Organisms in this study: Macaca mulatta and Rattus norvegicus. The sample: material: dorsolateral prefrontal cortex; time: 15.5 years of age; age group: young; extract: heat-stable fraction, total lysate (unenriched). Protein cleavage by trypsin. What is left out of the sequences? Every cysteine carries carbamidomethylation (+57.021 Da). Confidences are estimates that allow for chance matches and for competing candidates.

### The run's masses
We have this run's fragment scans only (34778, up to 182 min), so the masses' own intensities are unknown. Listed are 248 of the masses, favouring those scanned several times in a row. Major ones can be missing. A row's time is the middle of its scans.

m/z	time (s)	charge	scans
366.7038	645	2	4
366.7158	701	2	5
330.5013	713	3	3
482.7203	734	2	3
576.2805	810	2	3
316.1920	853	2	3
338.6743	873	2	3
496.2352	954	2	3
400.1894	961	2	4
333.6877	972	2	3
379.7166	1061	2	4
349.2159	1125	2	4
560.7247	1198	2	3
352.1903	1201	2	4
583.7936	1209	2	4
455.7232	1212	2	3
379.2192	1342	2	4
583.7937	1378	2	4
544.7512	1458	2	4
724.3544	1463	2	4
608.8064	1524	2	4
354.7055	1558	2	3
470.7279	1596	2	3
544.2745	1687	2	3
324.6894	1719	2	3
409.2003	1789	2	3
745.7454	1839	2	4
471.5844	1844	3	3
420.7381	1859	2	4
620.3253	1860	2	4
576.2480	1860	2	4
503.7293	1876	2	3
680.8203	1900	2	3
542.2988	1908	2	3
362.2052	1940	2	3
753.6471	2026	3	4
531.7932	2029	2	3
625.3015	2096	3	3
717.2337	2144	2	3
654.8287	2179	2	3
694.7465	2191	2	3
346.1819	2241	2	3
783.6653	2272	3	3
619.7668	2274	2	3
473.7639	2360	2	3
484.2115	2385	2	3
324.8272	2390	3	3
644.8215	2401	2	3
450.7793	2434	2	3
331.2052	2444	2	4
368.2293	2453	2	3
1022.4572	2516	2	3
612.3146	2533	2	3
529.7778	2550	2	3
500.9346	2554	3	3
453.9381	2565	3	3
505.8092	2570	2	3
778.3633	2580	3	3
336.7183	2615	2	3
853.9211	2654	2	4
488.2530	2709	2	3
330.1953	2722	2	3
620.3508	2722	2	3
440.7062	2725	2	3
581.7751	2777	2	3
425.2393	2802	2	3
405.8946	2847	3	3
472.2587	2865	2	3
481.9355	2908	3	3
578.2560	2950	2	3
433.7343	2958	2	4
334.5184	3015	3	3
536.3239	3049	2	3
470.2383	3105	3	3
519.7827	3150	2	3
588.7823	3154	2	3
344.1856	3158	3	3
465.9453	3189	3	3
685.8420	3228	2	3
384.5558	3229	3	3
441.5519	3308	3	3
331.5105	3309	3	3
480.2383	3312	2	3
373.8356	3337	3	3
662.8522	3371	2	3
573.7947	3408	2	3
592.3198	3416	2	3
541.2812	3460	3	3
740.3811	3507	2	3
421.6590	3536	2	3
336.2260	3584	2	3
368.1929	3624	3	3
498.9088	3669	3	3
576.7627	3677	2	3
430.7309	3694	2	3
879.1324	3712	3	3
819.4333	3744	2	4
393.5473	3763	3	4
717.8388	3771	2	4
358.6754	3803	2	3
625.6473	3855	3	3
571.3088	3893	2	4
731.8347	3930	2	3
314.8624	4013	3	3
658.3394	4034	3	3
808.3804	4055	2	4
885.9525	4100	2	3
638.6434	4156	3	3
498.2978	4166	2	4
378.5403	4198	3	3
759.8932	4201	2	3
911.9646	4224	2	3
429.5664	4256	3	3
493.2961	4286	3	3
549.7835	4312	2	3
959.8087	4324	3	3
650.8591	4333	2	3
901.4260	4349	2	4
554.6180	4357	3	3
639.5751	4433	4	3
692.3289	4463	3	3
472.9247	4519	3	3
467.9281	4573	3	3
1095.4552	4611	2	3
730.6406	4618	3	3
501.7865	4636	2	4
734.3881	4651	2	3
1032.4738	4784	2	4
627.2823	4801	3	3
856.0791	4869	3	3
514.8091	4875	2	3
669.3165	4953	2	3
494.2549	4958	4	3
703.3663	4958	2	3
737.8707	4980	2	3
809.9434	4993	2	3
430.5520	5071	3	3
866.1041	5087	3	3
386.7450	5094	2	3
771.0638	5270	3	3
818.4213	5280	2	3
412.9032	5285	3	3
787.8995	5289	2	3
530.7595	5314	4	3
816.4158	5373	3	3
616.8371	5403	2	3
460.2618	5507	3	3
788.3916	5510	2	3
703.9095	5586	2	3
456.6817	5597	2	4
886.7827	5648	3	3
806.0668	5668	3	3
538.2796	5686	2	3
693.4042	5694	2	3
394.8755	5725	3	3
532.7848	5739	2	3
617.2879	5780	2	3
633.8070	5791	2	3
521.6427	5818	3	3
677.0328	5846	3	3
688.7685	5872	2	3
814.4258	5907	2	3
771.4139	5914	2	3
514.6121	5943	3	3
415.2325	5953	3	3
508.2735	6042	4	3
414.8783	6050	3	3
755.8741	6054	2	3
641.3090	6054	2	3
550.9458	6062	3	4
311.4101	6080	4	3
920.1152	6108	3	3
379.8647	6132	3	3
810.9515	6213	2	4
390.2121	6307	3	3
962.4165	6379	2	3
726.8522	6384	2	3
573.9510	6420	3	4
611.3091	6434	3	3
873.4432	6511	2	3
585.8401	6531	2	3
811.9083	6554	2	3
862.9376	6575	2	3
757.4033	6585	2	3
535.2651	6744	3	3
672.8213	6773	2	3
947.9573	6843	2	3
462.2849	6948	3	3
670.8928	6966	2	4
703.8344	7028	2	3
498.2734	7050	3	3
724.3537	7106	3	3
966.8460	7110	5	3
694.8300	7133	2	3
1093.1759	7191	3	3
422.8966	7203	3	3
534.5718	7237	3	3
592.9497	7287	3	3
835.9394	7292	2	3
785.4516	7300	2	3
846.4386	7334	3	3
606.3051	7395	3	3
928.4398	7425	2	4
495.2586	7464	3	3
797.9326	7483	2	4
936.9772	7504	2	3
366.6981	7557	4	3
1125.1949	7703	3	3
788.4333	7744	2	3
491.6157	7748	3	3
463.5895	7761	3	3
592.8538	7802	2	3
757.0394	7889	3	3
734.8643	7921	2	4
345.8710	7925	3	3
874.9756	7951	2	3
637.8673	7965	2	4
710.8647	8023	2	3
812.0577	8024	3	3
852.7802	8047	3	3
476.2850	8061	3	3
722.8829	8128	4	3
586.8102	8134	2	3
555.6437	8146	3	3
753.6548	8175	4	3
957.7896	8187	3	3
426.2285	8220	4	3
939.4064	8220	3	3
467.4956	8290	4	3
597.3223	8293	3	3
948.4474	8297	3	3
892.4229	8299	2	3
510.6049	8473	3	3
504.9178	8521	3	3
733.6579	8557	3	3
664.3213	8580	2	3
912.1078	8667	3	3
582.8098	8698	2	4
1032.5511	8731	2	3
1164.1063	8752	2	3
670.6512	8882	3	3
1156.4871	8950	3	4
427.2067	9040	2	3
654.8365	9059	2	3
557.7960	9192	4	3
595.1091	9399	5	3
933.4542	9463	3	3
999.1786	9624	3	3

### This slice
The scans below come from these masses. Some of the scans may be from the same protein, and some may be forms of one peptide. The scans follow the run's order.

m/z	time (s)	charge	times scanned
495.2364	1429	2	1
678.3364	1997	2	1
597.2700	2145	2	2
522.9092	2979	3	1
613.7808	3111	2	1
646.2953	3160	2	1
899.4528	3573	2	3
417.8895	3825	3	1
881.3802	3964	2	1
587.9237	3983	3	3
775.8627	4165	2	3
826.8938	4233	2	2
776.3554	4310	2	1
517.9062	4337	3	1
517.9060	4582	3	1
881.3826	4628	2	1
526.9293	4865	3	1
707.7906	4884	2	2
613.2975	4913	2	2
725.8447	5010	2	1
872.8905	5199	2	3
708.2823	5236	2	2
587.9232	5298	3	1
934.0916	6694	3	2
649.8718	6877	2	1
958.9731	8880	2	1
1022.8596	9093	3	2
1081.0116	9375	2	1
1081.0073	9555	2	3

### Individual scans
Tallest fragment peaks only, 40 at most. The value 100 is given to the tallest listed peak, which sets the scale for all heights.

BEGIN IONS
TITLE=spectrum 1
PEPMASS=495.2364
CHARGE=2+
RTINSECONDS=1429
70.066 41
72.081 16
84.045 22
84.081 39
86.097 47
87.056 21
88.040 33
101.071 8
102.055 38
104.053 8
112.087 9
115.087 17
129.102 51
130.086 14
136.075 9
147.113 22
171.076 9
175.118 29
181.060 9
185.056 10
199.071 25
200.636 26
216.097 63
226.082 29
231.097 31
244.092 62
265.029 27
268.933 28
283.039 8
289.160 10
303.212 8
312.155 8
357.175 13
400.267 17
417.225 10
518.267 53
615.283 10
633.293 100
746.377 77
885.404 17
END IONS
Call: NEIDTQNR, probability 0.99
Protein: Synaptosomal-associated protein 25 (SNAP25, P60877)
Peak identities:
175.12,y1+ +R
289.16,y2+ +N
518.27,y4+ +TQ
633.29,y5+ +D
746.38,y6+ +I
244.09,b2+ +NE
357.18,b3+ +I
615.28,y5-H2O+
226.08,b2-H2O+
87.06,a1+
216.10,a2+
84.05,imm(E-H2O)
86.10,imm(L/I)
88.04,imm(D)
101.07,imm(Q)
102.06,imm(E)
112.09,imm(R-NH3)

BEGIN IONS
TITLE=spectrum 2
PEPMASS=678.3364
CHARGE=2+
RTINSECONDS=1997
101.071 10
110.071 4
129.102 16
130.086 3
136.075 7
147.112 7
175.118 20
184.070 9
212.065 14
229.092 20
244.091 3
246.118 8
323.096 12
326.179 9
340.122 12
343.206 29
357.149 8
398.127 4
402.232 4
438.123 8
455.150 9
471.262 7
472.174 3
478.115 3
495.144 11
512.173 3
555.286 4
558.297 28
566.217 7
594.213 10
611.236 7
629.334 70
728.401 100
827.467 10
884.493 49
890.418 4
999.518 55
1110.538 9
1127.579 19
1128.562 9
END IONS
Call: NNQDGVVASQPAR, probability 0.99
Protein: Synaptosomal-associated protein 25 (SNAP25, P60877)
Peak identities:
175.12,y1+ +R
343.21,y3+ +PA
471.26,y4+ +Q
558.30,y5+ +S
629.33,y6+ +A
728.40,y7+ +V
827.47,y8+ +V
884.49,y9+ +G
999.52,y10+ +D
1127.58,y11+ +Q
229.09,b2+ +NN
357.15,b3+ +Q
472.17,b4+ +D
326.18,y3-NH3+
555.29,y11-H2O++
212.07,b2-NH3+
340.12,b3-NH3+
455.15,b4-NH3+
512.17,b5-NH3+
611.24,b6-NH3+
244.09,QD internal
101.07,imm(Q)

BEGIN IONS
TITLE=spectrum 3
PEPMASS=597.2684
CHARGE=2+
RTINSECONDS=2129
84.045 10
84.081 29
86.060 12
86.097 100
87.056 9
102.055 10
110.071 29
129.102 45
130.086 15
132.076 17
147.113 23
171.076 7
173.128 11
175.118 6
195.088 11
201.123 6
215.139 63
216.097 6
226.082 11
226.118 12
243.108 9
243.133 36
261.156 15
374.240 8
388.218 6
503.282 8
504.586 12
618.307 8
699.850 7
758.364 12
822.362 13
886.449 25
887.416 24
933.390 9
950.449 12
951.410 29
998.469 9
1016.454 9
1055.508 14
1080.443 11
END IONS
Call: IEEGM(+15.99)DQ(+0.98)INK, probability 0.98
Protein: Synaptosomal-associated protein 25 (SNAP25, P60877) (or a close relative)
Peak identities:
147.11,y1+ +K
261.16,y2+ +N
374.24,y3+ +I
503.28,y4+ +Q(+0.98)
618.31,y5+ +D
822.36,y7+ +GM(+15.99)
951.41,y8+ +E
1080.44,y9+ +E
243.13,b2+ +IE
933.39,b8+
129.10,y1-H2O+
130.09,y1-NH3+
758.36,y7-CH4SO+
887.42,y8-CH4SO+
1016.45,y9-CH4SO+
215.14,a2+
84.05,imm(E-H2O)
84.08,imm(K-NH3)
86.10,imm(L/I)
87.06,imm(N)
102.06,imm(E)

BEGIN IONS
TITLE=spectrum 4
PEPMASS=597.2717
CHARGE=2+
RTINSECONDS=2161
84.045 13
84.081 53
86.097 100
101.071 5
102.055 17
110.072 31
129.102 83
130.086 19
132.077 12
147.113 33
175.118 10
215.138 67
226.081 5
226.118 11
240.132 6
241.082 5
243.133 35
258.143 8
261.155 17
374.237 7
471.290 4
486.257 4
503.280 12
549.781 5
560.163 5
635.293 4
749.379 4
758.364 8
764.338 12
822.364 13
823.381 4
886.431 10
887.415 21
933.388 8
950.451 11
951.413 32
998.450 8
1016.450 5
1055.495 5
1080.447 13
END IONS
The same precursor as scan 3. Shared peaks include that scan's b8+, y1+, y2+, y3+, y4+, y7+, y8+ and y9+.
Call: IEEGM(+15.99)DQ(+0.98)INK, probability 0.95
Protein: Synaptosomal-associated protein 25 (SNAP25, P60877) (or a close relative)
Peak identities:
147.11,y1+ +K
261.16,y2+ +N
374.24,y3+ +I
503.28,y4+ +Q(+0.98)
822.36,y7+ +GM(+15.99)D
951.41,y8+ +E
1080.45,y9+ +E
243.13,b2+ +IE
933.39,b8+
129.10,y1-H2O+
130.09,y1-NH3+
486.26,y4-NH3+
758.36,y7-CH4SO+
1016.45,y9-CH4SO+
215.14,a2+
84.05,imm(E-H2O)
84.08,imm(K-NH3)
86.10,imm(L/I)
102.06,imm(E)

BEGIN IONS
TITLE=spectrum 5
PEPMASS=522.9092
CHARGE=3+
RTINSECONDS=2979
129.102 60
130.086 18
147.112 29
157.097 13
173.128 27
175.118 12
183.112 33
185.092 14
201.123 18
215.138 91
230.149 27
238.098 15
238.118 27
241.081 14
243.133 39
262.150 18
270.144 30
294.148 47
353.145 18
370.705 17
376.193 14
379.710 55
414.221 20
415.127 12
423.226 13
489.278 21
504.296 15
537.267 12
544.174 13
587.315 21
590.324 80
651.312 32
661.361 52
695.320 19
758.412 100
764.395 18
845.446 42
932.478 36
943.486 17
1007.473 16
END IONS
Call: IEEGMDQINKDM(+15.99)K, probability 0.99
Protein: Synaptosomal-associated protein 25 (SNAP25, P60877)
Peak identities:
147.11,y1+ +K
294.15,y2+ +M(+15.99)
537.27,y4+ +KD
651.31,y5+ +N
764.40,y6+ +I
1007.47,y8+ +DQ
243.13,b2+ +IE
129.10,y1-H2O+
130.09,y1-NH3+
230.15,y2-CH4SO+
587.32,y5-CH4SO+
943.49,y8-CH4SO+
215.14,a2+
Apparently also in the isolation window: LSSPATLNSR, 2+, precursor 523.29. Ions: y1+ 175.12, b2+ 201.12, y2+ 262.15, y3+ 376.19, y4+ 489.28, y5+ 590.32, y6+ 661.36, y7+ 758.41, y8+ 845.45, y9+ 932.48

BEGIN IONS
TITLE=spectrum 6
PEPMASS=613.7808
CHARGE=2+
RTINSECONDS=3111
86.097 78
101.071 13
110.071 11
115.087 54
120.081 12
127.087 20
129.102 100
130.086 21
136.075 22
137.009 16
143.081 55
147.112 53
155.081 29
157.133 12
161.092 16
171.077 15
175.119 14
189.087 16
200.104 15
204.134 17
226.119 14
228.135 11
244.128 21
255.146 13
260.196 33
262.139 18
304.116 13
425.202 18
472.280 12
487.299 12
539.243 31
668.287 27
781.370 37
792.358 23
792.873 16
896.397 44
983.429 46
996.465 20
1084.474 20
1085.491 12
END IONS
Call: AATSDLENYDK, probability 0.99
Protein: Nucleobindin-2 (NUCB2, H9EMB8)
Peak identities:
147.11,y1+ +K
262.14,y2+ +D
425.20,y3+ +Y
539.24,y4+ +N
668.29,y5+ +E
781.37,y6+ +L
896.40,y7+ +D
983.43,y8+ +S
1084.47,y9+ +T
143.08,b2+ +AA
244.13,b3+ +T
129.10,y1-H2O+
130.09,y1-NH3+
226.12,b3-H2O+
115.09,a2+
161.09,TS-CO internal
171.08,TS-H2O internal
189.09,TS internal
86.10,imm(L/I)
136.08,imm(Y)

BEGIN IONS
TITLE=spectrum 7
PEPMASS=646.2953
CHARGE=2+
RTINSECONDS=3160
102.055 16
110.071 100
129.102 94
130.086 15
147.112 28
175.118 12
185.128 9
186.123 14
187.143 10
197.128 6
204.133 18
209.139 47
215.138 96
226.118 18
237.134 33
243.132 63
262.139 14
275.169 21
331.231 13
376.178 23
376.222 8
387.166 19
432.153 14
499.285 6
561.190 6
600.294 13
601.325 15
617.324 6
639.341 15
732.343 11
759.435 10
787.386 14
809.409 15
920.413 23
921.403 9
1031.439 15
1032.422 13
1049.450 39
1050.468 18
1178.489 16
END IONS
Relative to scan 5, the neutral mass is about 275.13 Da lighter. Shared peaks include scan 5's b2+. Moved by the same mass: that scan's y4+ to 262.14 (y2+ here), y5+ to 376.18 (y3+ here), y8+ to 732.34 (y6+ here).
Call: IEEGMDQINKD, probability 0.99
Protein: Synaptosomal-associated protein 25 (SNAP25, P60877) (or a close relative)
Peak identities:
262.14,y2+ +KD
376.18,y3+ +N
617.32,y5+ +QI
732.34,y6+ +D
920.41,y8+ +GM
1049.45,y9+ +E
1178.49,y10+ +E
243.13,b2+ +IE
600.29,y5-NH3+
1031.44,y9-H2O+
1032.42,y9-NH3+
215.14,a2+
432.15,GMDQ internal
102.06,imm(E)

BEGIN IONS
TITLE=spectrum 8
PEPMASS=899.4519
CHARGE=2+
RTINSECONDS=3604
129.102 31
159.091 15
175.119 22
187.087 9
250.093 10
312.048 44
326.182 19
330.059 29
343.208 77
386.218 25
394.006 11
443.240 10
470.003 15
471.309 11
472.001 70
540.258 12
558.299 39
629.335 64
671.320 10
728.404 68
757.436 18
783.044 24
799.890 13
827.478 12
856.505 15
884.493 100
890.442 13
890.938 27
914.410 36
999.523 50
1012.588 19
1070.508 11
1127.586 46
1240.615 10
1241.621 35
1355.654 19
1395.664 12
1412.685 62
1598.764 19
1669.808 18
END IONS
Compared with scan 2, the neutral mass is about 442.23 Da heavier. Recurring here: scan 2's y3+, y5+, y6+, y7+, y8+, y9+, y10+ and y11+. Moved by the same mass: that scan's b2+ to 671.32 (b6+ here), b4+ to 914.41 (b8+ here).
Call: KAWGNNQDGVVASQPAR, probability 0.99
Protein: Synaptosomal-associated protein 25 (SNAP25, P60877)
Peak identities:
175.12,y1+ +R
343.21,y3+ +PA
558.30,y5+ +SQ
629.34,y6+ +A
728.40,y7+ +V
827.48,y8+ +V
884.49,y9+ +G
999.52,y10+ +D
1127.59,y11+ +Q
1241.62,y12+ +N
1355.65,y13+ +N
1412.69,y14+ +G
1598.76,y15+ +W
799.89,y15++
1669.81,y16+ +A
386.22,b3+ +KAW
443.24,b4+ +G
671.32,b6+ +NN
914.41,b8+ +QD
1070.51,b10+ +GV
1240.62,b12+ +VA
326.18,y3-NH3+
1395.66,y14-NH3+
540.26,b5-NH3+
890.44,precursor-H2O++
890.94,precursor-NH3++
159.09,imm(W)

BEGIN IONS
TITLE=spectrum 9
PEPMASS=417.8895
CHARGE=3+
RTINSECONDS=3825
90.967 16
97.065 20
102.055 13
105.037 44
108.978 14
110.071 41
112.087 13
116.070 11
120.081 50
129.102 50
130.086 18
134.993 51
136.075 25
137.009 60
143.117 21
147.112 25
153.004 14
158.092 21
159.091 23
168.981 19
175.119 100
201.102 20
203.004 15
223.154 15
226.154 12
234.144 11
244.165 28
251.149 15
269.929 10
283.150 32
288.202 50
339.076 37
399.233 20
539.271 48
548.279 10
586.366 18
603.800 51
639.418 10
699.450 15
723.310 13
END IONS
Call: unidentified

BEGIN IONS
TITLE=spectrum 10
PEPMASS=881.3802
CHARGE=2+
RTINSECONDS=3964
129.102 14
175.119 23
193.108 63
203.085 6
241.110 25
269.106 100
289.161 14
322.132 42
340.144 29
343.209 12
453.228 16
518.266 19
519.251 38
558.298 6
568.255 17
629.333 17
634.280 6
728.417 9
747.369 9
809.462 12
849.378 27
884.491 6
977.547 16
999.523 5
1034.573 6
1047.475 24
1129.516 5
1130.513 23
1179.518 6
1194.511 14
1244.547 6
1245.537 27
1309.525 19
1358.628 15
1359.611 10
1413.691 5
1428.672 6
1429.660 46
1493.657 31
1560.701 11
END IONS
Call: HMALDM(+15.99)GNEIDTQ(+0.98)NR, probability 0.90
Protein: Synaptosomal-associated protein 25 (SNAP25, P60877)
Peak identities:
175.12,y1+ +R
289.16,y2+ +N
519.25,y4+ +TQ(+0.98)
634.28,y5+ +D
747.37,y6+ +I
1047.48,y9+ +GNE
1194.51,y10+ +M(+15.99)
1309.53,y11+ +D
1493.66,y13+ +AL
269.11,b2+ +HM
340.14,b3+ +A
453.23,b4+ +L
568.26,b5+ +D
1130.51,y10-CH4SO+
1245.54,y11-CH4SO+
1429.66,y13-CH4SO+
1560.70,y14-CH4SO+
322.13,b3-H2O+
241.11,a2+
849.38,precursor-CH4SO++
203.09,MA internal

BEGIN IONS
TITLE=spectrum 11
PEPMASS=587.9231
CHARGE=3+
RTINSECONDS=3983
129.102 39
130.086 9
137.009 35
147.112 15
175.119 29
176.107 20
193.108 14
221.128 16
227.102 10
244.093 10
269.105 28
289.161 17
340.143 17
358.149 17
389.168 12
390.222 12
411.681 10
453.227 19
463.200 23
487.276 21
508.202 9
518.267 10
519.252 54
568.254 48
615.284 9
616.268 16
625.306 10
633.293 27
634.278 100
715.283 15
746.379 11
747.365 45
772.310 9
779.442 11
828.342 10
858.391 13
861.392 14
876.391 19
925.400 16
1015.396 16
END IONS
Same neutral mass as scan 10, in a different charge state and at about the same time. Recurring here: scan 10's b3+, b4+, b5+, y1+, y2+, y4+, y5+ and y6+.
Call: HMALDM(+15.99)GNEIDTQ(+0.98)NR, probability 0.90; HMALDM(+15.99)GNEIDTQN(+0.98)R, probability 0.05
Positional isomers that this scan does not fully resolve.
Protein: Synaptosomal-associated protein 25 (SNAP25, P60877)
Peak identities (first sequence):
175.12,y1+ +R
289.16,y2+ +N
519.25,y4+ +TQ(+0.98)
634.28,y5+ +D
747.37,y6+ +I
269.11,b2+ +HM
340.14,b3+ +A
453.23,b4+ +L
568.25,b5+ +D
715.28,b6+ +M(+15.99)
358.15,b6++
772.31,b7+ +G
1015.40,b9+ +NE
508.20,b9++
616.27,y5-H2O+
858.39,y7-H2O+
244.09,NE internal

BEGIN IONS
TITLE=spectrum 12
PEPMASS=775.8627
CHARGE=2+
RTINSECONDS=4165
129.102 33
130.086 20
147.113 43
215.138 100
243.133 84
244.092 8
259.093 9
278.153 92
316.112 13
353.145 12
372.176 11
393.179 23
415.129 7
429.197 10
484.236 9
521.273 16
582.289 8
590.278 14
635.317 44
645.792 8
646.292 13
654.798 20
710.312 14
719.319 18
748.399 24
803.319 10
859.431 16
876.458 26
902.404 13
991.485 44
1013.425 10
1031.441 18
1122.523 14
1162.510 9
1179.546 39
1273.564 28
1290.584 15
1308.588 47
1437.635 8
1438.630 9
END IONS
Relative to scan 5, this peptide measures about 15.99 Da lighter. Shared peaks include scan 5's b2+ and y1+. Shifted by that mass: scan 5's y2+ to 278.15, y4+ to 521.27, y5+ to 635.32, y6+ to 748.40, y8+ to 991.49.
Call: IEEGMDQINKDMK, probability 0.99
Protein: Synaptosomal-associated protein 25 (SNAP25, P60877)
Peak identities:
147.11,y1+ +K
278.15,y2+ +M
393.18,y3+ +D
521.27,y4+ +K
635.32,y5+ +N
748.40,y6+ +I
876.46,y7+ +Q
991.49,y8+ +D
1122.52,y9+ +M
1179.55,y10+ +G
590.28,y10++
1308.59,y11+ +E
654.80,y11++
1437.64,y12+ +E
719.32,y12++
243.13,b2+ +IE
372.18,b3+ +E
429.20,b4+ +G
803.32,b7+ +MDQ
1273.56,b11+
129.10,y1-H2O+
130.09,y1-NH3+
859.43,y7-NH3+
1162.51,y10-NH3+
1290.58,y11-H2O+
645.79,y11-H2O++
710.31,y12-H2O++
1013.43,b9-NH3+
215.14,a2+
244.09,DQ internal
259.09,EE internal
316.11,EEG internal
646.29,y11-H2O++ isotope
1438.63,y12+ isotope

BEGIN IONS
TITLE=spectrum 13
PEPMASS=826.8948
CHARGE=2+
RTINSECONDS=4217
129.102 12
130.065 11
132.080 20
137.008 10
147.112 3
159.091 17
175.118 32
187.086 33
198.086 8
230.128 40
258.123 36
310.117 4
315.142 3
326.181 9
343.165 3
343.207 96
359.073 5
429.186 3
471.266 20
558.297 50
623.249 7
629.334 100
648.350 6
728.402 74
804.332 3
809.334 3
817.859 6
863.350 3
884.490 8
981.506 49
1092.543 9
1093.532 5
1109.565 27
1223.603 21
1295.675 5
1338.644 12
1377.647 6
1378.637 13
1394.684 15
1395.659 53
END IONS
Compared with scan 8, this peptide measures about 145.11 Da lighter. Shared peaks include scan 8's y1+, y3+, y5+, y6+, y7+ and y9+.
Call: AWGNNQ(-17.03)DGVVASQPAR, probability 0.60; AWGNN(-17.03)QDGVVASQPAR, probability 0.10; anything else, probability 0.30
Positional isomers that this scan does not fully resolve.
Protein: Synaptosomal-associated protein 25 (SNAP25, P60877), if the peptide is right
Peak identities (first sequence):
175.12,y1+ +R
343.21,y3+ +PA
471.27,y4+ +Q
558.30,y5+ +S
629.33,y6+ +A
728.40,y7+ +V
884.49,y9+ +GV
1338.64,y13+
1395.66,y14+ +G
258.12,b2+ +AW
315.14,b3+ +G
429.19,b4+ +N
326.18,y3-NH3+
981.51,y10-H2O+
1092.54,y11-H2O+
1093.53,y11-NH3+
1377.65,y14-H2O+
1378.64,y14-NH3+
230.13,a2+
159.09,imm(W)

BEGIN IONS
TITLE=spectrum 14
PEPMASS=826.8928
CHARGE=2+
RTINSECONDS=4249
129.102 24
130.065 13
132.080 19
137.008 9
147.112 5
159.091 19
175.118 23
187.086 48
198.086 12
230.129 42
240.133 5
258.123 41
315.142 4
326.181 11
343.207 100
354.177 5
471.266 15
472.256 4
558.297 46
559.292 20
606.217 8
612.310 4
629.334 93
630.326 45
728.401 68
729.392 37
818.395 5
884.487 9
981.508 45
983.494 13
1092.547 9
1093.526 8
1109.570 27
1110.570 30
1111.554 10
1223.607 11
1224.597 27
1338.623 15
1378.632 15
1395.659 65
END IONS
Call: AWGNNQ(-17.03)DGVVASQPAR, probability 0.50; AWGNN(-17.03)QDGVVASQPAR, probability 0.20; AWGN(-17.03)NQDGVVASQPAR, probability 0.05; anything else, probability 0.25
Positional isomers that this scan does not fully resolve.
Protein: Synaptosomal-associated protein 25 (SNAP25, P60877), if the peptide is right
Peak identities (first sequence):
175.12,y1+ +R
343.21,y3+ +PA
471.27,y4+ +Q
558.30,y5+ +S
629.33,y6+ +A
728.40,y7+ +V
884.49,y9+ +GV
1224.60,y12+ +NQ(-17.03)D
1338.62,y13+ +N
1395.66,y14+ +G
258.12,b2+ +AW
315.14,b3+ +G
326.18,y3-NH3+
612.31,y6-NH3+
981.51,y10-H2O+
1092.55,y11-H2O+
1093.53,y11-NH3+
1378.63,y14-NH3+
230.13,a2+
159.09,imm(W)

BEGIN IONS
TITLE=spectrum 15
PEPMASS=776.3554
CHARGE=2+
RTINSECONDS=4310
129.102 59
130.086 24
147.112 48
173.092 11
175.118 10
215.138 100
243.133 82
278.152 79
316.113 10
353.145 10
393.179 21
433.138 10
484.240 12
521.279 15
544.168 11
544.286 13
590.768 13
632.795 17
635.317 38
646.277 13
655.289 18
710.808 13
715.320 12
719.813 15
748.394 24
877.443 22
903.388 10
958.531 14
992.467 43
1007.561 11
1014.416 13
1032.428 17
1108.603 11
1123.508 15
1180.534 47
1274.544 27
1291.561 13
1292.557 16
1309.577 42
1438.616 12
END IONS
Against scan 12, this peptide measures about 0.99 Da heavier. Shared peaks include that scan's b2+, y1+, y2+, y3+, y4+, y5+ and y6+. Shifted by that mass: scan 12's b11+ to 1274.54, y7+ to 877.44, y8+ to 992.47, y9+ to 1123.51, y10+ to 1180.53.
Call: IEEGMDQ(+0.98)INKDMK, probability 0.99
Protein: Synaptosomal-associated protein 25 (SNAP25, P60877)
Peak identities:
147.11,y1+ +K
278.15,y2+ +M
393.18,y3+ +D
521.28,y4+ +K
635.32,y5+ +N
748.39,y6+ +I
877.44,y7+ +Q(+0.98)
992.47,y8+ +D
1123.51,y9+ +M
1180.53,y10+ +G
590.77,y10++
1309.58,y11+ +E
655.29,y11++
1438.62,y12+ +E
719.81,y12++
243.13,b2+ +IE
1274.54,b11+
129.10,y1-H2O+
130.09,y1-NH3+
1291.56,y11-H2O+
1292.56,y11-NH3+
646.28,y11-H2O++
710.81,y12-H2O++
1014.42,b9-NH3+
215.14,a2+
316.11,EEG internal
433.14,EGMD internal

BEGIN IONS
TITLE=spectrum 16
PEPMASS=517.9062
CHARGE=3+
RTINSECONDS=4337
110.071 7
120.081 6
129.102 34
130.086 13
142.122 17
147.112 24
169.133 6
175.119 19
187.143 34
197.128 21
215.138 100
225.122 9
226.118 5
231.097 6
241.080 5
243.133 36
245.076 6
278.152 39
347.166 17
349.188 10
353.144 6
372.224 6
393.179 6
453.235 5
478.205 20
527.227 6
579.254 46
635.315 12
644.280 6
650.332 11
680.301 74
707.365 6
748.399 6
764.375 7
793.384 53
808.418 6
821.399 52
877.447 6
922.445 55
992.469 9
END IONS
Same neutral mass as scan 15, at another charge and at about the same time. Shared peaks include scan 15's b2+, y1+, y2+, y3+, y5+, y6+, y7+ and y8+.
Call: IEEGMDQ(+0.98)INKDMK, probability 0.98
Protein: Synaptosomal-associated protein 25 (SNAP25, P60877)
Peak identities:
147.11,y1+ +K
278.15,y2+ +M
393.18,y3+ +D
635.32,y5+ +NK
748.40,y6+ +I
877.45,y7+ +Q(+0.98)
992.47,y8+ +D
243.13,b2+ +IE
129.10,y1-H2O+
130.09,y1-NH3+
225.12,b2-H2O+
215.14,a2+

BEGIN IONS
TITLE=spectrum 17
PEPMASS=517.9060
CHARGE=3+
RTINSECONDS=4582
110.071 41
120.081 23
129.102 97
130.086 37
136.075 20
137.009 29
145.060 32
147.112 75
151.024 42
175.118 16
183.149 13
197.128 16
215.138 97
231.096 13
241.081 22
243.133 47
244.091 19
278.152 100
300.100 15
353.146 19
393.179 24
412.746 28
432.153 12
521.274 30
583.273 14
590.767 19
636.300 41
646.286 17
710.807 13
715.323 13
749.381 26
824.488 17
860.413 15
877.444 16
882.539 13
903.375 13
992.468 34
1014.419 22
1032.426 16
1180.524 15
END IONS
The same neutral mass as scan 15, in a different charge state, but 5 min later. A modification may sit on another residue here, which would move the fragments between the two sites. Recurring here: scan 15's y1+, y2+, y3+, y4+, y7+, y8+, y10+ and y10++.
Call: IEEGMDQIN(+0.98)KDMK, probability 0.99
Protein: Synaptosomal-associated protein 25 (SNAP25, P60877)
Peak identities:
147.11,y1+ +K
278.15,y2+ +M
393.18,y3+ +D
521.27,y4+ +K
636.30,y5+ +N(+0.98)
749.38,y6+ +I
877.44,y7+ +Q
992.47,y8+ +D
1180.52,y10+ +GM
590.77,y10++
243.13,b2+ +IE
129.10,y1-H2O+
130.09,y1-NH3+
860.41,y7-NH3+
646.29,y11-H2O++
710.81,y12-H2O++
215.14,a2+
244.09,DQ internal
432.15,GMDQ internal

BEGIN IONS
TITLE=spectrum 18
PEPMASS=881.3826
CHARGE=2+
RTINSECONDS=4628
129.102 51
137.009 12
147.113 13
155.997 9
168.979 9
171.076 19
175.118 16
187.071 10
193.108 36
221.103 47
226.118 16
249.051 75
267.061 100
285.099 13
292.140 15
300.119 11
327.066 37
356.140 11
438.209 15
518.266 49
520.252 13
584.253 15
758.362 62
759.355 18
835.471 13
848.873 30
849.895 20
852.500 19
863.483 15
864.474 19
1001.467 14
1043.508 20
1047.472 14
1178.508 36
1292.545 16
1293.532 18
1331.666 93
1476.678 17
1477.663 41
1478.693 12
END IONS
Call: HM(+15.99)ALDMGN(+0.98)EIDTQNR, probability 0.90
Protein: Synaptosomal-associated protein 25 (SNAP25, P60877)
Peak identities:
175.12,y1+ +R
518.27,y4+ +TQN
438.21,y7++ +EID
1047.47,y9+ +GN(+0.98)
1178.51,y10+ +M
1293.53,y11+ +D
1477.66,y13+ +AL
285.10,b2+ +HM(+15.99)
356.14,b3+ +A
584.25,b5+ +LD
221.10,b2-CH4SO+
292.14,b3-CH4SO+
520.25,b5-CH4SO+

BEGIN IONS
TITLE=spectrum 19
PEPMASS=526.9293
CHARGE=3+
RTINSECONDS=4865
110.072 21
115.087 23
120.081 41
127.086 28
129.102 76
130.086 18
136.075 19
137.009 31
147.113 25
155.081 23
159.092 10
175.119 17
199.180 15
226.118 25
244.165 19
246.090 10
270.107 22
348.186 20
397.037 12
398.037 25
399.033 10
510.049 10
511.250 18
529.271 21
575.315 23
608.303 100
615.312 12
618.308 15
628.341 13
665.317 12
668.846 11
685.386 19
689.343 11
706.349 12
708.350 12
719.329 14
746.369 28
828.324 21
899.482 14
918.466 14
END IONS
Call: KMNMLAGPQPYGGSK, probability 0.99
Protein: Tankyrase 1 binding protein 1 (TNKS1BP1, F7E0V9)
Peak identities:
147.11,y1+ +K
348.19,y4+ +GGS
511.25,y5+ +Y
608.30,y6+ +P
618.31,b5+
689.34,b6+ +A
746.37,b7+ +G
129.10,y1-H2O+
130.09,y1-NH3+
719.33,y7-NH3+
529.27,y11-NH3++
226.12,AGP internal
136.08,imm(Y)

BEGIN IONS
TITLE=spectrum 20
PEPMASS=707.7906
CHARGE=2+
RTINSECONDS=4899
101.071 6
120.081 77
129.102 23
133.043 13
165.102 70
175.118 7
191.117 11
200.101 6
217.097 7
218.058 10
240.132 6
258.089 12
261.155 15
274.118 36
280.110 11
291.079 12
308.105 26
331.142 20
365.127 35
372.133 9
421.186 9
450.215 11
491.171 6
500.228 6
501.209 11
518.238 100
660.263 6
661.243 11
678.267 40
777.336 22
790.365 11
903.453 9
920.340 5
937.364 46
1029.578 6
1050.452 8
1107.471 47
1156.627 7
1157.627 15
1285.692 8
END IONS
Call: FCGLCVCPCNK, probability 0.99
Protein: Synaptosomal-associated protein 25 (SNAP25, P60877)
Peak identities:
261.16,y2+ +NK
421.19,y3+ +C
518.24,y4+ +P
678.27,y5+ +C
777.34,y6+ +V
937.36,y7+ +C
1050.45,y8+ +L
1107.47,y9+ +G
308.11,b2+ +FC
365.13,b3+ +G
129.10,y1-H2O+
500.23,y4-H2O+
501.21,y4-NH3+
661.24,y5-NH3+
920.34,y7-NH3+
280.11,a2+
218.06,CG internal
258.09,CP internal
331.14,CGL internal
372.13,PCN internal
491.17,CGLC internal
120.08,imm(F)
133.04,imm(C(cam))

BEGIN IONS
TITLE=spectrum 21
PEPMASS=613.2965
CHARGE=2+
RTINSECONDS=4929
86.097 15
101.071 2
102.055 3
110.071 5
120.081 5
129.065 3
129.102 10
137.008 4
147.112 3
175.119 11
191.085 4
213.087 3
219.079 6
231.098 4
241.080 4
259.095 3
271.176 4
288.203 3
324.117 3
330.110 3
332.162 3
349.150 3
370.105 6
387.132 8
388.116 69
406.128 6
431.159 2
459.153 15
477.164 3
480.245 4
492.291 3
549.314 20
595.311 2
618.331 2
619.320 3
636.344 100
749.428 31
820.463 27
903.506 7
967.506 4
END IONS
Call: EQ(+0.98)M(+15.99)AISGGFIR, probability 0.98
Protein: Synaptosomal-associated protein 25 (SNAP25, P60877)
Peak identities:
175.12,y1+ +R
288.20,y2+ +I
492.29,y4+ +GF
549.31,y5+ +G
636.34,y6+ +S
749.43,y7+ +I
820.46,y8+ +A
967.51,y9+ +M(+15.99)
259.10,b2+ +EQ(+0.98)
406.13,b3+ +M(+15.99)
477.16,b4+ +A
271.18,y2-NH3+
618.33,y6-H2O+
619.32,y6-NH3+
903.51,y9-CH4SO+
241.08,b2-H2O+
388.12,b3-H2O+
459.15,b4-H2O+
102.06,a1+
231.10,a2+
191.09,M(+15.99)A-CO internal
219.08,M(+15.99)A internal
332.16,M(+15.99)AI internal
349.15,SGGF internal
86.10,imm(L/I)
120.08,imm(F)

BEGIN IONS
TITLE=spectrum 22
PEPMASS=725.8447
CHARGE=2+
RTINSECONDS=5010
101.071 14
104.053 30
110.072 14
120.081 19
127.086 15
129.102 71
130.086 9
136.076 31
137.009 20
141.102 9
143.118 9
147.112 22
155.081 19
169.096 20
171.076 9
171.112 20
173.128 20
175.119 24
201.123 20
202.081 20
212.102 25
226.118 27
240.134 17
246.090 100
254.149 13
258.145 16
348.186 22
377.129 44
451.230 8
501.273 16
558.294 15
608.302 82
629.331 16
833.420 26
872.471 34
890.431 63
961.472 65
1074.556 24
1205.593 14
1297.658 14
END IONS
Relative to scan 19, this peptide measures about 128.09 Da lighter. Shared peaks include that scan's y1+, y4+ and y6+.
Call: MNMLAGPQPYGGSK, probability 0.99
Protein: Tankyrase 1 binding protein 1 (TNKS1BP1, F7E0V9)
Peak identities:
147.11,y1+ +K
348.19,y4+ +GGS
608.30,y6+ +PY
833.42,y8+ +PQ
890.43,y9+ +G
961.47,y10+ +A
1074.56,y11+ +L
1205.59,y12+ +M
246.09,b2+ +MN
377.13,b3+ +M
129.10,y1-H2O+
130.09,y1-NH3+
127.09,GP-CO internal
155.08,GP internal
202.08,GGS internal
226.12,PQ internal
101.07,imm(Q)
104.05,imm(M)
136.08,imm(Y)

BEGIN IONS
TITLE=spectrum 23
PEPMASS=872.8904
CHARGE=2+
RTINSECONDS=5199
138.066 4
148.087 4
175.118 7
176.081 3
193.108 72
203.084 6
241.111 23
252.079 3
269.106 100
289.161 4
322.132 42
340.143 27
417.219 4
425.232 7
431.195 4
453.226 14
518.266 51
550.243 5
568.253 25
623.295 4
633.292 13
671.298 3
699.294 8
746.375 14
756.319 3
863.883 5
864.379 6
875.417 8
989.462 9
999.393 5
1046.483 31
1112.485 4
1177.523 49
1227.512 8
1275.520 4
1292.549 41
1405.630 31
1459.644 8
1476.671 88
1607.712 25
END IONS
Against scan 1, this peptide measures about 755.31 Da heavier. The peaks in common include scan 1's y1+, y2+, y4+, y5+ and y6+. Moved by the same mass: that scan's b2+ to 999.39 (b9+ here), b3+ to 1112.49 (b10+ here).
Call: HMALDMGNEIDTQNR, probability 0.99
Protein: Synaptosomal-associated protein 25 (SNAP25, P60877)
Peak identities:
175.12,y1+ +R
289.16,y2+ +N
417.22,y3+ +Q
518.27,y4+ +T
633.29,y5+ +D
746.38,y6+ +I
875.42,y7+ +E
989.46,y8+ +N
1046.48,y9+ +G
1177.52,y10+ +M
1292.55,y11+ +D
1405.63,y12+ +L
1476.67,y13+ +A
1607.71,y14+ +M
269.11,b2+ +HM
340.14,b3+ +A
453.23,b4+ +L
568.25,b5+ +D
699.29,b6+ +M
756.32,b7+ +G
999.39,b9+ +NE
1112.49,b10+ +I
1227.51,b11+ +D
1275.52,y11-NH3+
1459.64,y13-NH3+
322.13,b3-H2O+
550.24,b5-H2O+
241.11,a2+
425.23,a4+
671.30,a6+
863.88,precursor-H2O++
864.38,precursor-NH3++
203.08,MA internal
431.20,MALD internal

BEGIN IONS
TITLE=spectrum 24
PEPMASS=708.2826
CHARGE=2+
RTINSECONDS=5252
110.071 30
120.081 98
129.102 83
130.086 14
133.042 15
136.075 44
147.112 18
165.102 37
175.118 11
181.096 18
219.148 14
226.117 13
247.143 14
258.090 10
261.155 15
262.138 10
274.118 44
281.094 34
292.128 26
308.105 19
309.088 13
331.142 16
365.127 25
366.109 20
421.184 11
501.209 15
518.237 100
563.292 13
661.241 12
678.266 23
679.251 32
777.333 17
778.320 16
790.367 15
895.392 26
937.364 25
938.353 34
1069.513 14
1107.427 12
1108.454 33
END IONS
Call: unidentified

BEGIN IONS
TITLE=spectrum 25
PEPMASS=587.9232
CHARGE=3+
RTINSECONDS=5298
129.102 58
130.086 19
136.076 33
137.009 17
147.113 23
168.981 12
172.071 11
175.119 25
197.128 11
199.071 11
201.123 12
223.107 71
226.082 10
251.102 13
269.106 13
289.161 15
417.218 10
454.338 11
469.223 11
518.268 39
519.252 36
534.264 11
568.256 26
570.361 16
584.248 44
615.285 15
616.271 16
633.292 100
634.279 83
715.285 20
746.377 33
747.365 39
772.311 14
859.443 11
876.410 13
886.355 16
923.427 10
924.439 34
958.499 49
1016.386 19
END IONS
Call: HMALDM(+15.99)GNEIDTQ(+0.98)NR, probability 0.25; HM(+15.99)ALDMGNEIDTQ(+0.98)NR, probability 0.20; anything else, probability 0.55
Positional isomers that this scan does not fully resolve.
Protein: Synaptosomal-associated protein 25 (SNAP25, P60877), if the peptide is right
Peak identities (first sequence):
175.12,y1+ +R
289.16,y2+ +N
519.25,y4+ +TQ(+0.98)
634.28,y5+ +D
747.37,y6+ +I
876.41,y7+ +E
269.11,b2+ +HM
568.26,b5+ +ALD
715.29,b6+ +M(+15.99)
772.31,b7+ +G
886.36,b8+ +N
616.27,y5-H2O+

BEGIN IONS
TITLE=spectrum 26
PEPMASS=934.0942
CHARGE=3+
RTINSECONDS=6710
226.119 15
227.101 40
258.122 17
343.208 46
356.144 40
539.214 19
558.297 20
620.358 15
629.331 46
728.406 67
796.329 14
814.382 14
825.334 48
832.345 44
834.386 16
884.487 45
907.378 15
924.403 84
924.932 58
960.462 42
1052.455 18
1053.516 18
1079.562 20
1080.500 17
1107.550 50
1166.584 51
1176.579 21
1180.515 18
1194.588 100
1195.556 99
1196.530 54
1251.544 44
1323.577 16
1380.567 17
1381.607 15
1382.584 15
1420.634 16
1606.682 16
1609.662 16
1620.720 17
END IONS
Call: GFGTRPLSSGFSPEEAQQQDEEFEK, probability 0.90
Protein: Tankyrase 1 binding protein 1 (TNKS1BP1, F7E0V9)
Peak identities:
796.33,y6+
924.40,y7+ +Q
1052.46,y8+ +Q
1180.52,y9+ +Q
1251.54,y10+ +A
1380.57,y11+ +E
1606.68,y13+ +PE
1107.55,b11+
1194.59,b12+ +S
907.38,y7-NH3+
1176.58,b12-H2O+
1079.56,a11+
1166.58,a12+
356.14,PEE internal

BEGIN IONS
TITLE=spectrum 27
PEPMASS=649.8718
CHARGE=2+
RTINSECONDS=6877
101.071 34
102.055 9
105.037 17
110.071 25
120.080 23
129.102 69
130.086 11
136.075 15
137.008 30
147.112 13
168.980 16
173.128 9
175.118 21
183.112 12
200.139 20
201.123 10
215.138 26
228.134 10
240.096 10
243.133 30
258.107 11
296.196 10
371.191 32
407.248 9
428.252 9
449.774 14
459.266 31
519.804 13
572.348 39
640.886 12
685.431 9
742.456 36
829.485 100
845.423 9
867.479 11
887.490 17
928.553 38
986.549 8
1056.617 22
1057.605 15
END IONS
Call: LEQVSGIIGNLR, probability 0.99
Protein: Synaptosomal-associated protein 25 (SNAP25, P60877)
Peak identities:
175.12,y1+ +R
459.27,y4+ +GNL
572.35,y5+ +I
685.43,y6+ +I
742.46,y7+ +G
829.49,y8+ +S
928.55,y9+ +V
1056.62,y10+ +Q
243.13,b2+ +LE
371.19,b3+ +Q
519.80,y10-H2O++
215.14,a2+
200.14,QV-CO internal
228.13,QV internal
240.10,EQ-H2O internal
258.11,EQ internal
101.07,imm(Q)
102.06,imm(E)

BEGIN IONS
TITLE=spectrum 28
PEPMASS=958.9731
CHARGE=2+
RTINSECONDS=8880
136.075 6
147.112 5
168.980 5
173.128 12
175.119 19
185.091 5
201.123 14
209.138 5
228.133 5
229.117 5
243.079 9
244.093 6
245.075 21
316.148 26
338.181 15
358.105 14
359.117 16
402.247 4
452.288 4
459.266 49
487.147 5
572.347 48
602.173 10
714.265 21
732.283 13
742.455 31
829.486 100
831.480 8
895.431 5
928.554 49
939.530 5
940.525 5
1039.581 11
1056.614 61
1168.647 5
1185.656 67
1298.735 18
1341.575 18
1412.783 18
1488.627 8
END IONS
Compared with scan 27, this peptide measures about 618.20 Da heavier. Shared peaks include that scan's y1+, y4+, y5+, y7+, y8+, y9+ and y10+.
Call: EMDENLEQVSGIIGNLR, probability 0.99
Protein: Synaptosomal-associated protein 25 (SNAP25, P60877)
Peak identities:
175.12,y1+ +R
402.25,y3+ +NL
459.27,y4+ +G
572.35,y5+ +I
742.46,y7+ +GI
829.49,y8+ +S
928.55,y9+ +V
1056.61,y10+ +Q
1185.66,y11+ +E
1298.74,y12+ +L
1412.78,y13+ +N
732.28,b6+
1039.58,y10-NH3+
243.08,b2-H2O+
358.11,b3-H2O+
487.15,b4-H2O+
602.17,b5-NH3+
228.13,NL internal
244.09,EN internal
245.08,DE internal
359.12,DEN internal

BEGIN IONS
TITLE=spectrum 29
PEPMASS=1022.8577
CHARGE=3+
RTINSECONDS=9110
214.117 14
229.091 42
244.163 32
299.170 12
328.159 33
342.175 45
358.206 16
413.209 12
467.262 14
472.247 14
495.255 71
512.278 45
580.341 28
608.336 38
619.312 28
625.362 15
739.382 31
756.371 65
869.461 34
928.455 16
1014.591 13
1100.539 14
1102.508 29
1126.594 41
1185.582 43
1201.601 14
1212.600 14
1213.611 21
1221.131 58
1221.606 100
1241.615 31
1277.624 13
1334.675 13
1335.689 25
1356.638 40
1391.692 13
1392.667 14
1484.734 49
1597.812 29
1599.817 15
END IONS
Call: no confident match

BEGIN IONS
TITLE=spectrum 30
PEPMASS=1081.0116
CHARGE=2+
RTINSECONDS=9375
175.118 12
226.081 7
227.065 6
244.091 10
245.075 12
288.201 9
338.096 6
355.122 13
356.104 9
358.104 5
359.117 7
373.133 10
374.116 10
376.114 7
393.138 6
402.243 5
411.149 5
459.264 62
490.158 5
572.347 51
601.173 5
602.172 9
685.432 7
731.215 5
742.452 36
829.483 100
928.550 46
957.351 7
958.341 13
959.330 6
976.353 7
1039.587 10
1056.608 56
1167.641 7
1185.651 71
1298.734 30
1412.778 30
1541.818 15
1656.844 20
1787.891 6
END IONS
Against scan 28, the neutral mass is about 244.08 Da heavier. Shared peaks include that scan's y5+, y7+, y8+, y9+, y10+, y11+, y12+ and y13+. Shifted by that mass: that scan's b6+ to 976.35 (b8+ here).
Call: EN(+0.98)EMDENLEQVSGIIGNLR, probability 0.55; ENEMDENLEQVSGIIGNLR picked at isotope +1, probability 0.35
A deamidated peptide is hard to tell from a heavier isotope of the unmodified one.
Protein: Synaptosomal-associated protein 25 (SNAP25, P60877)
Peak identities (first sequence):
175.12,y1+ +R
288.20,y2+ +L
402.24,y3+ +N
459.26,y4+ +G
572.35,y5+ +I
685.43,y6+ +I
742.45,y7+ +G
829.48,y8+ +S
928.55,y9+ +V
1056.61,y10+ +Q
1185.65,y11+ +E
1298.73,y12+ +L
1412.78,y13+ +N
1541.82,y14+ +E
1656.84,y15+ +D
1787.89,y16+ +M
245.08,b2+ +EN(+0.98)
374.12,b3+ +E
976.35,b8+
1039.59,y10-NH3+
1167.64,y11-H2O+
227.07,b2-H2O+
356.10,b3-H2O+
602.17,b5-H2O+
731.22,b6-H2O+
958.34,b8-H2O+
959.33,b8-NH3+
226.08,EN-H2O internal
244.09,EN internal
358.10,N(+0.98)EM-H2O internal
359.12,DEN internal
376.11,N(+0.98)EM internal
490.16,MDEN internal

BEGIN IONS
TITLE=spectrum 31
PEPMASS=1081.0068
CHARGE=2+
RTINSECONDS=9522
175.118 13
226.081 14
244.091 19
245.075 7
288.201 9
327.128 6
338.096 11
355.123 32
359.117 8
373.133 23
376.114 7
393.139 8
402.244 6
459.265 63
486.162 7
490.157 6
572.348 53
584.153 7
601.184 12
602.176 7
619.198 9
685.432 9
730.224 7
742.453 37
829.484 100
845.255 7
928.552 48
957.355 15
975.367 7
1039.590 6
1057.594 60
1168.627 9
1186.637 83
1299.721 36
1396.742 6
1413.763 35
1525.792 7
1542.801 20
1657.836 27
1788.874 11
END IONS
Relative to scan 28, this peptide measures about 244.07 Da heavier. The peaks in common include that scan's y1+, y3+, y4+, y5+, y7+, y8+ and y9+. Moved by the same mass: scan 28's y12+ to 1542.80 (y14+ here).
Call: ENEMDENLEQ(+0.98)VSGIIGNLR, probability 0.99
Protein: Synaptosomal-associated protein 25 (SNAP25, P60877)
Peak identities:
175.12,y1+ +R
288.20,y2+ +L
402.24,y3+ +N
459.27,y4+ +G
572.35,y5+ +I
685.43,y6+ +I
742.45,y7+ +G
829.48,y8+ +S
928.55,y9+ +V
1057.59,y10+ +Q(+0.98)
1186.64,y11+ +E
1299.72,y12+ +L
1413.76,y13+ +N
1542.80,y14+ +E
1657.84,y15+ +D
1788.87,y16+ +M
244.09,b2+ +EN
373.13,b3+ +E
619.20,b5+ +MD
975.37,b8+ +ENL
1039.59,y10-H2O+
1168.63,y11-H2O+
1396.74,y13-NH3+
226.08,b2-H2O+
355.12,b3-H2O+
486.16,b4-H2O+
601.18,b5-H2O+
602.18,b5-NH3+
730.22,b6-H2O+
845.26,b7-NH3+
957.36,b8-H2O+
245.08,DE internal
359.12,DEN internal
376.11,EMD internal
490.16,NEMD internal

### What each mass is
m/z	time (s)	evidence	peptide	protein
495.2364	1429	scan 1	NEIDTQNR	SNAP25
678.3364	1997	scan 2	NNQDGVVASQPAR	SNAP25
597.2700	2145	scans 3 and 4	IEEGM(+15.99)DQ(+0.98)INK	SNAP25 (or a close relative)
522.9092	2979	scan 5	IEEGMDQINKDM(+15.99)K	SNAP25
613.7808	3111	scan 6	AATSDLENYDK	NUCB2
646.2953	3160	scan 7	IEEGMDQINKD	SNAP25 (or a close relative)
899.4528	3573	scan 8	KAWGNNQDGVVASQPAR	SNAP25
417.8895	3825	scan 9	not assigned	-
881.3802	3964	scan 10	HMALDM(+15.99)GNEIDTQ(+0.98)NR	SNAP25
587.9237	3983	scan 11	HMALDM(+15.99)GNEIDTQ(+0.98)NR (site uncertain)	SNAP25
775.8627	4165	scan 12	IEEGMDQINKDMK	SNAP25
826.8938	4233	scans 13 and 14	AWGNNQ(-17.03)DGVVASQPAR (uncertain)	SNAP25, if the peptide is right
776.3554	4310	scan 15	IEEGMDQ(+0.98)INKDMK	SNAP25
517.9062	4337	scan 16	IEEGMDQ(+0.98)INKDMK	SNAP25
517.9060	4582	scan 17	IEEGMDQIN(+0.98)KDMK	SNAP25
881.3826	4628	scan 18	HM(+15.99)ALDMGN(+0.98)EIDTQNR	SNAP25
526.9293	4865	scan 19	KMNMLAGPQPYGGSK	TNKS1BP1
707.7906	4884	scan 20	FCGLCVCPCNK	SNAP25
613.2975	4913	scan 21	EQ(+0.98)M(+15.99)AISGGFIR	SNAP25
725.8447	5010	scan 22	MNMLAGPQPYGGSK	TNKS1BP1
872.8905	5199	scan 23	HMALDMGNEIDTQNR	SNAP25
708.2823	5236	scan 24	not assigned	-
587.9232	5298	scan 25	HMALDM(+15.99)GNEIDTQ(+0.98)NR (only a guess)	SNAP25, if the peptide is right
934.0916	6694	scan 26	GFGTRPLSSGFSPEEAQQQDEEFEK	TNKS1BP1
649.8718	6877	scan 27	LEQVSGIIGNLR	SNAP25
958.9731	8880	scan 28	EMDENLEQVSGIIGNLR	SNAP25
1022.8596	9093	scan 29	not assigned	-
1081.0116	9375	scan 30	EN(+0.98)EMDENLEQVSGIIGNLR (uncertain)	SNAP25
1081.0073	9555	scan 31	ENEMDENLEQ(+0.98)VSGIIGNLR	SNAP25

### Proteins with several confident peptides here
- Scans 1, 2, 3, 4, 5, 7, 8, 10, 11, 12, 15, 16, 17, 18, 20, 21, 23, 27, 28, 30 and 31: 12 peptides of Synaptosomal-associated protein 25 (SNAP25, P60877). These scans cover residues 60-72, 84-94, 103-119, 125-135 and 143-176 of its 206 residues. 2 of the peptides could also come from a close relative. Scans 13, 14 and 25 may belong here too.
- Scans 19, 22 and 26: 3 peptides of Tankyrase 1 binding protein 1 (TNKS1BP1, F7E0V9). These scans cover residues 80-94 and 978-1002 of its 1731 residues.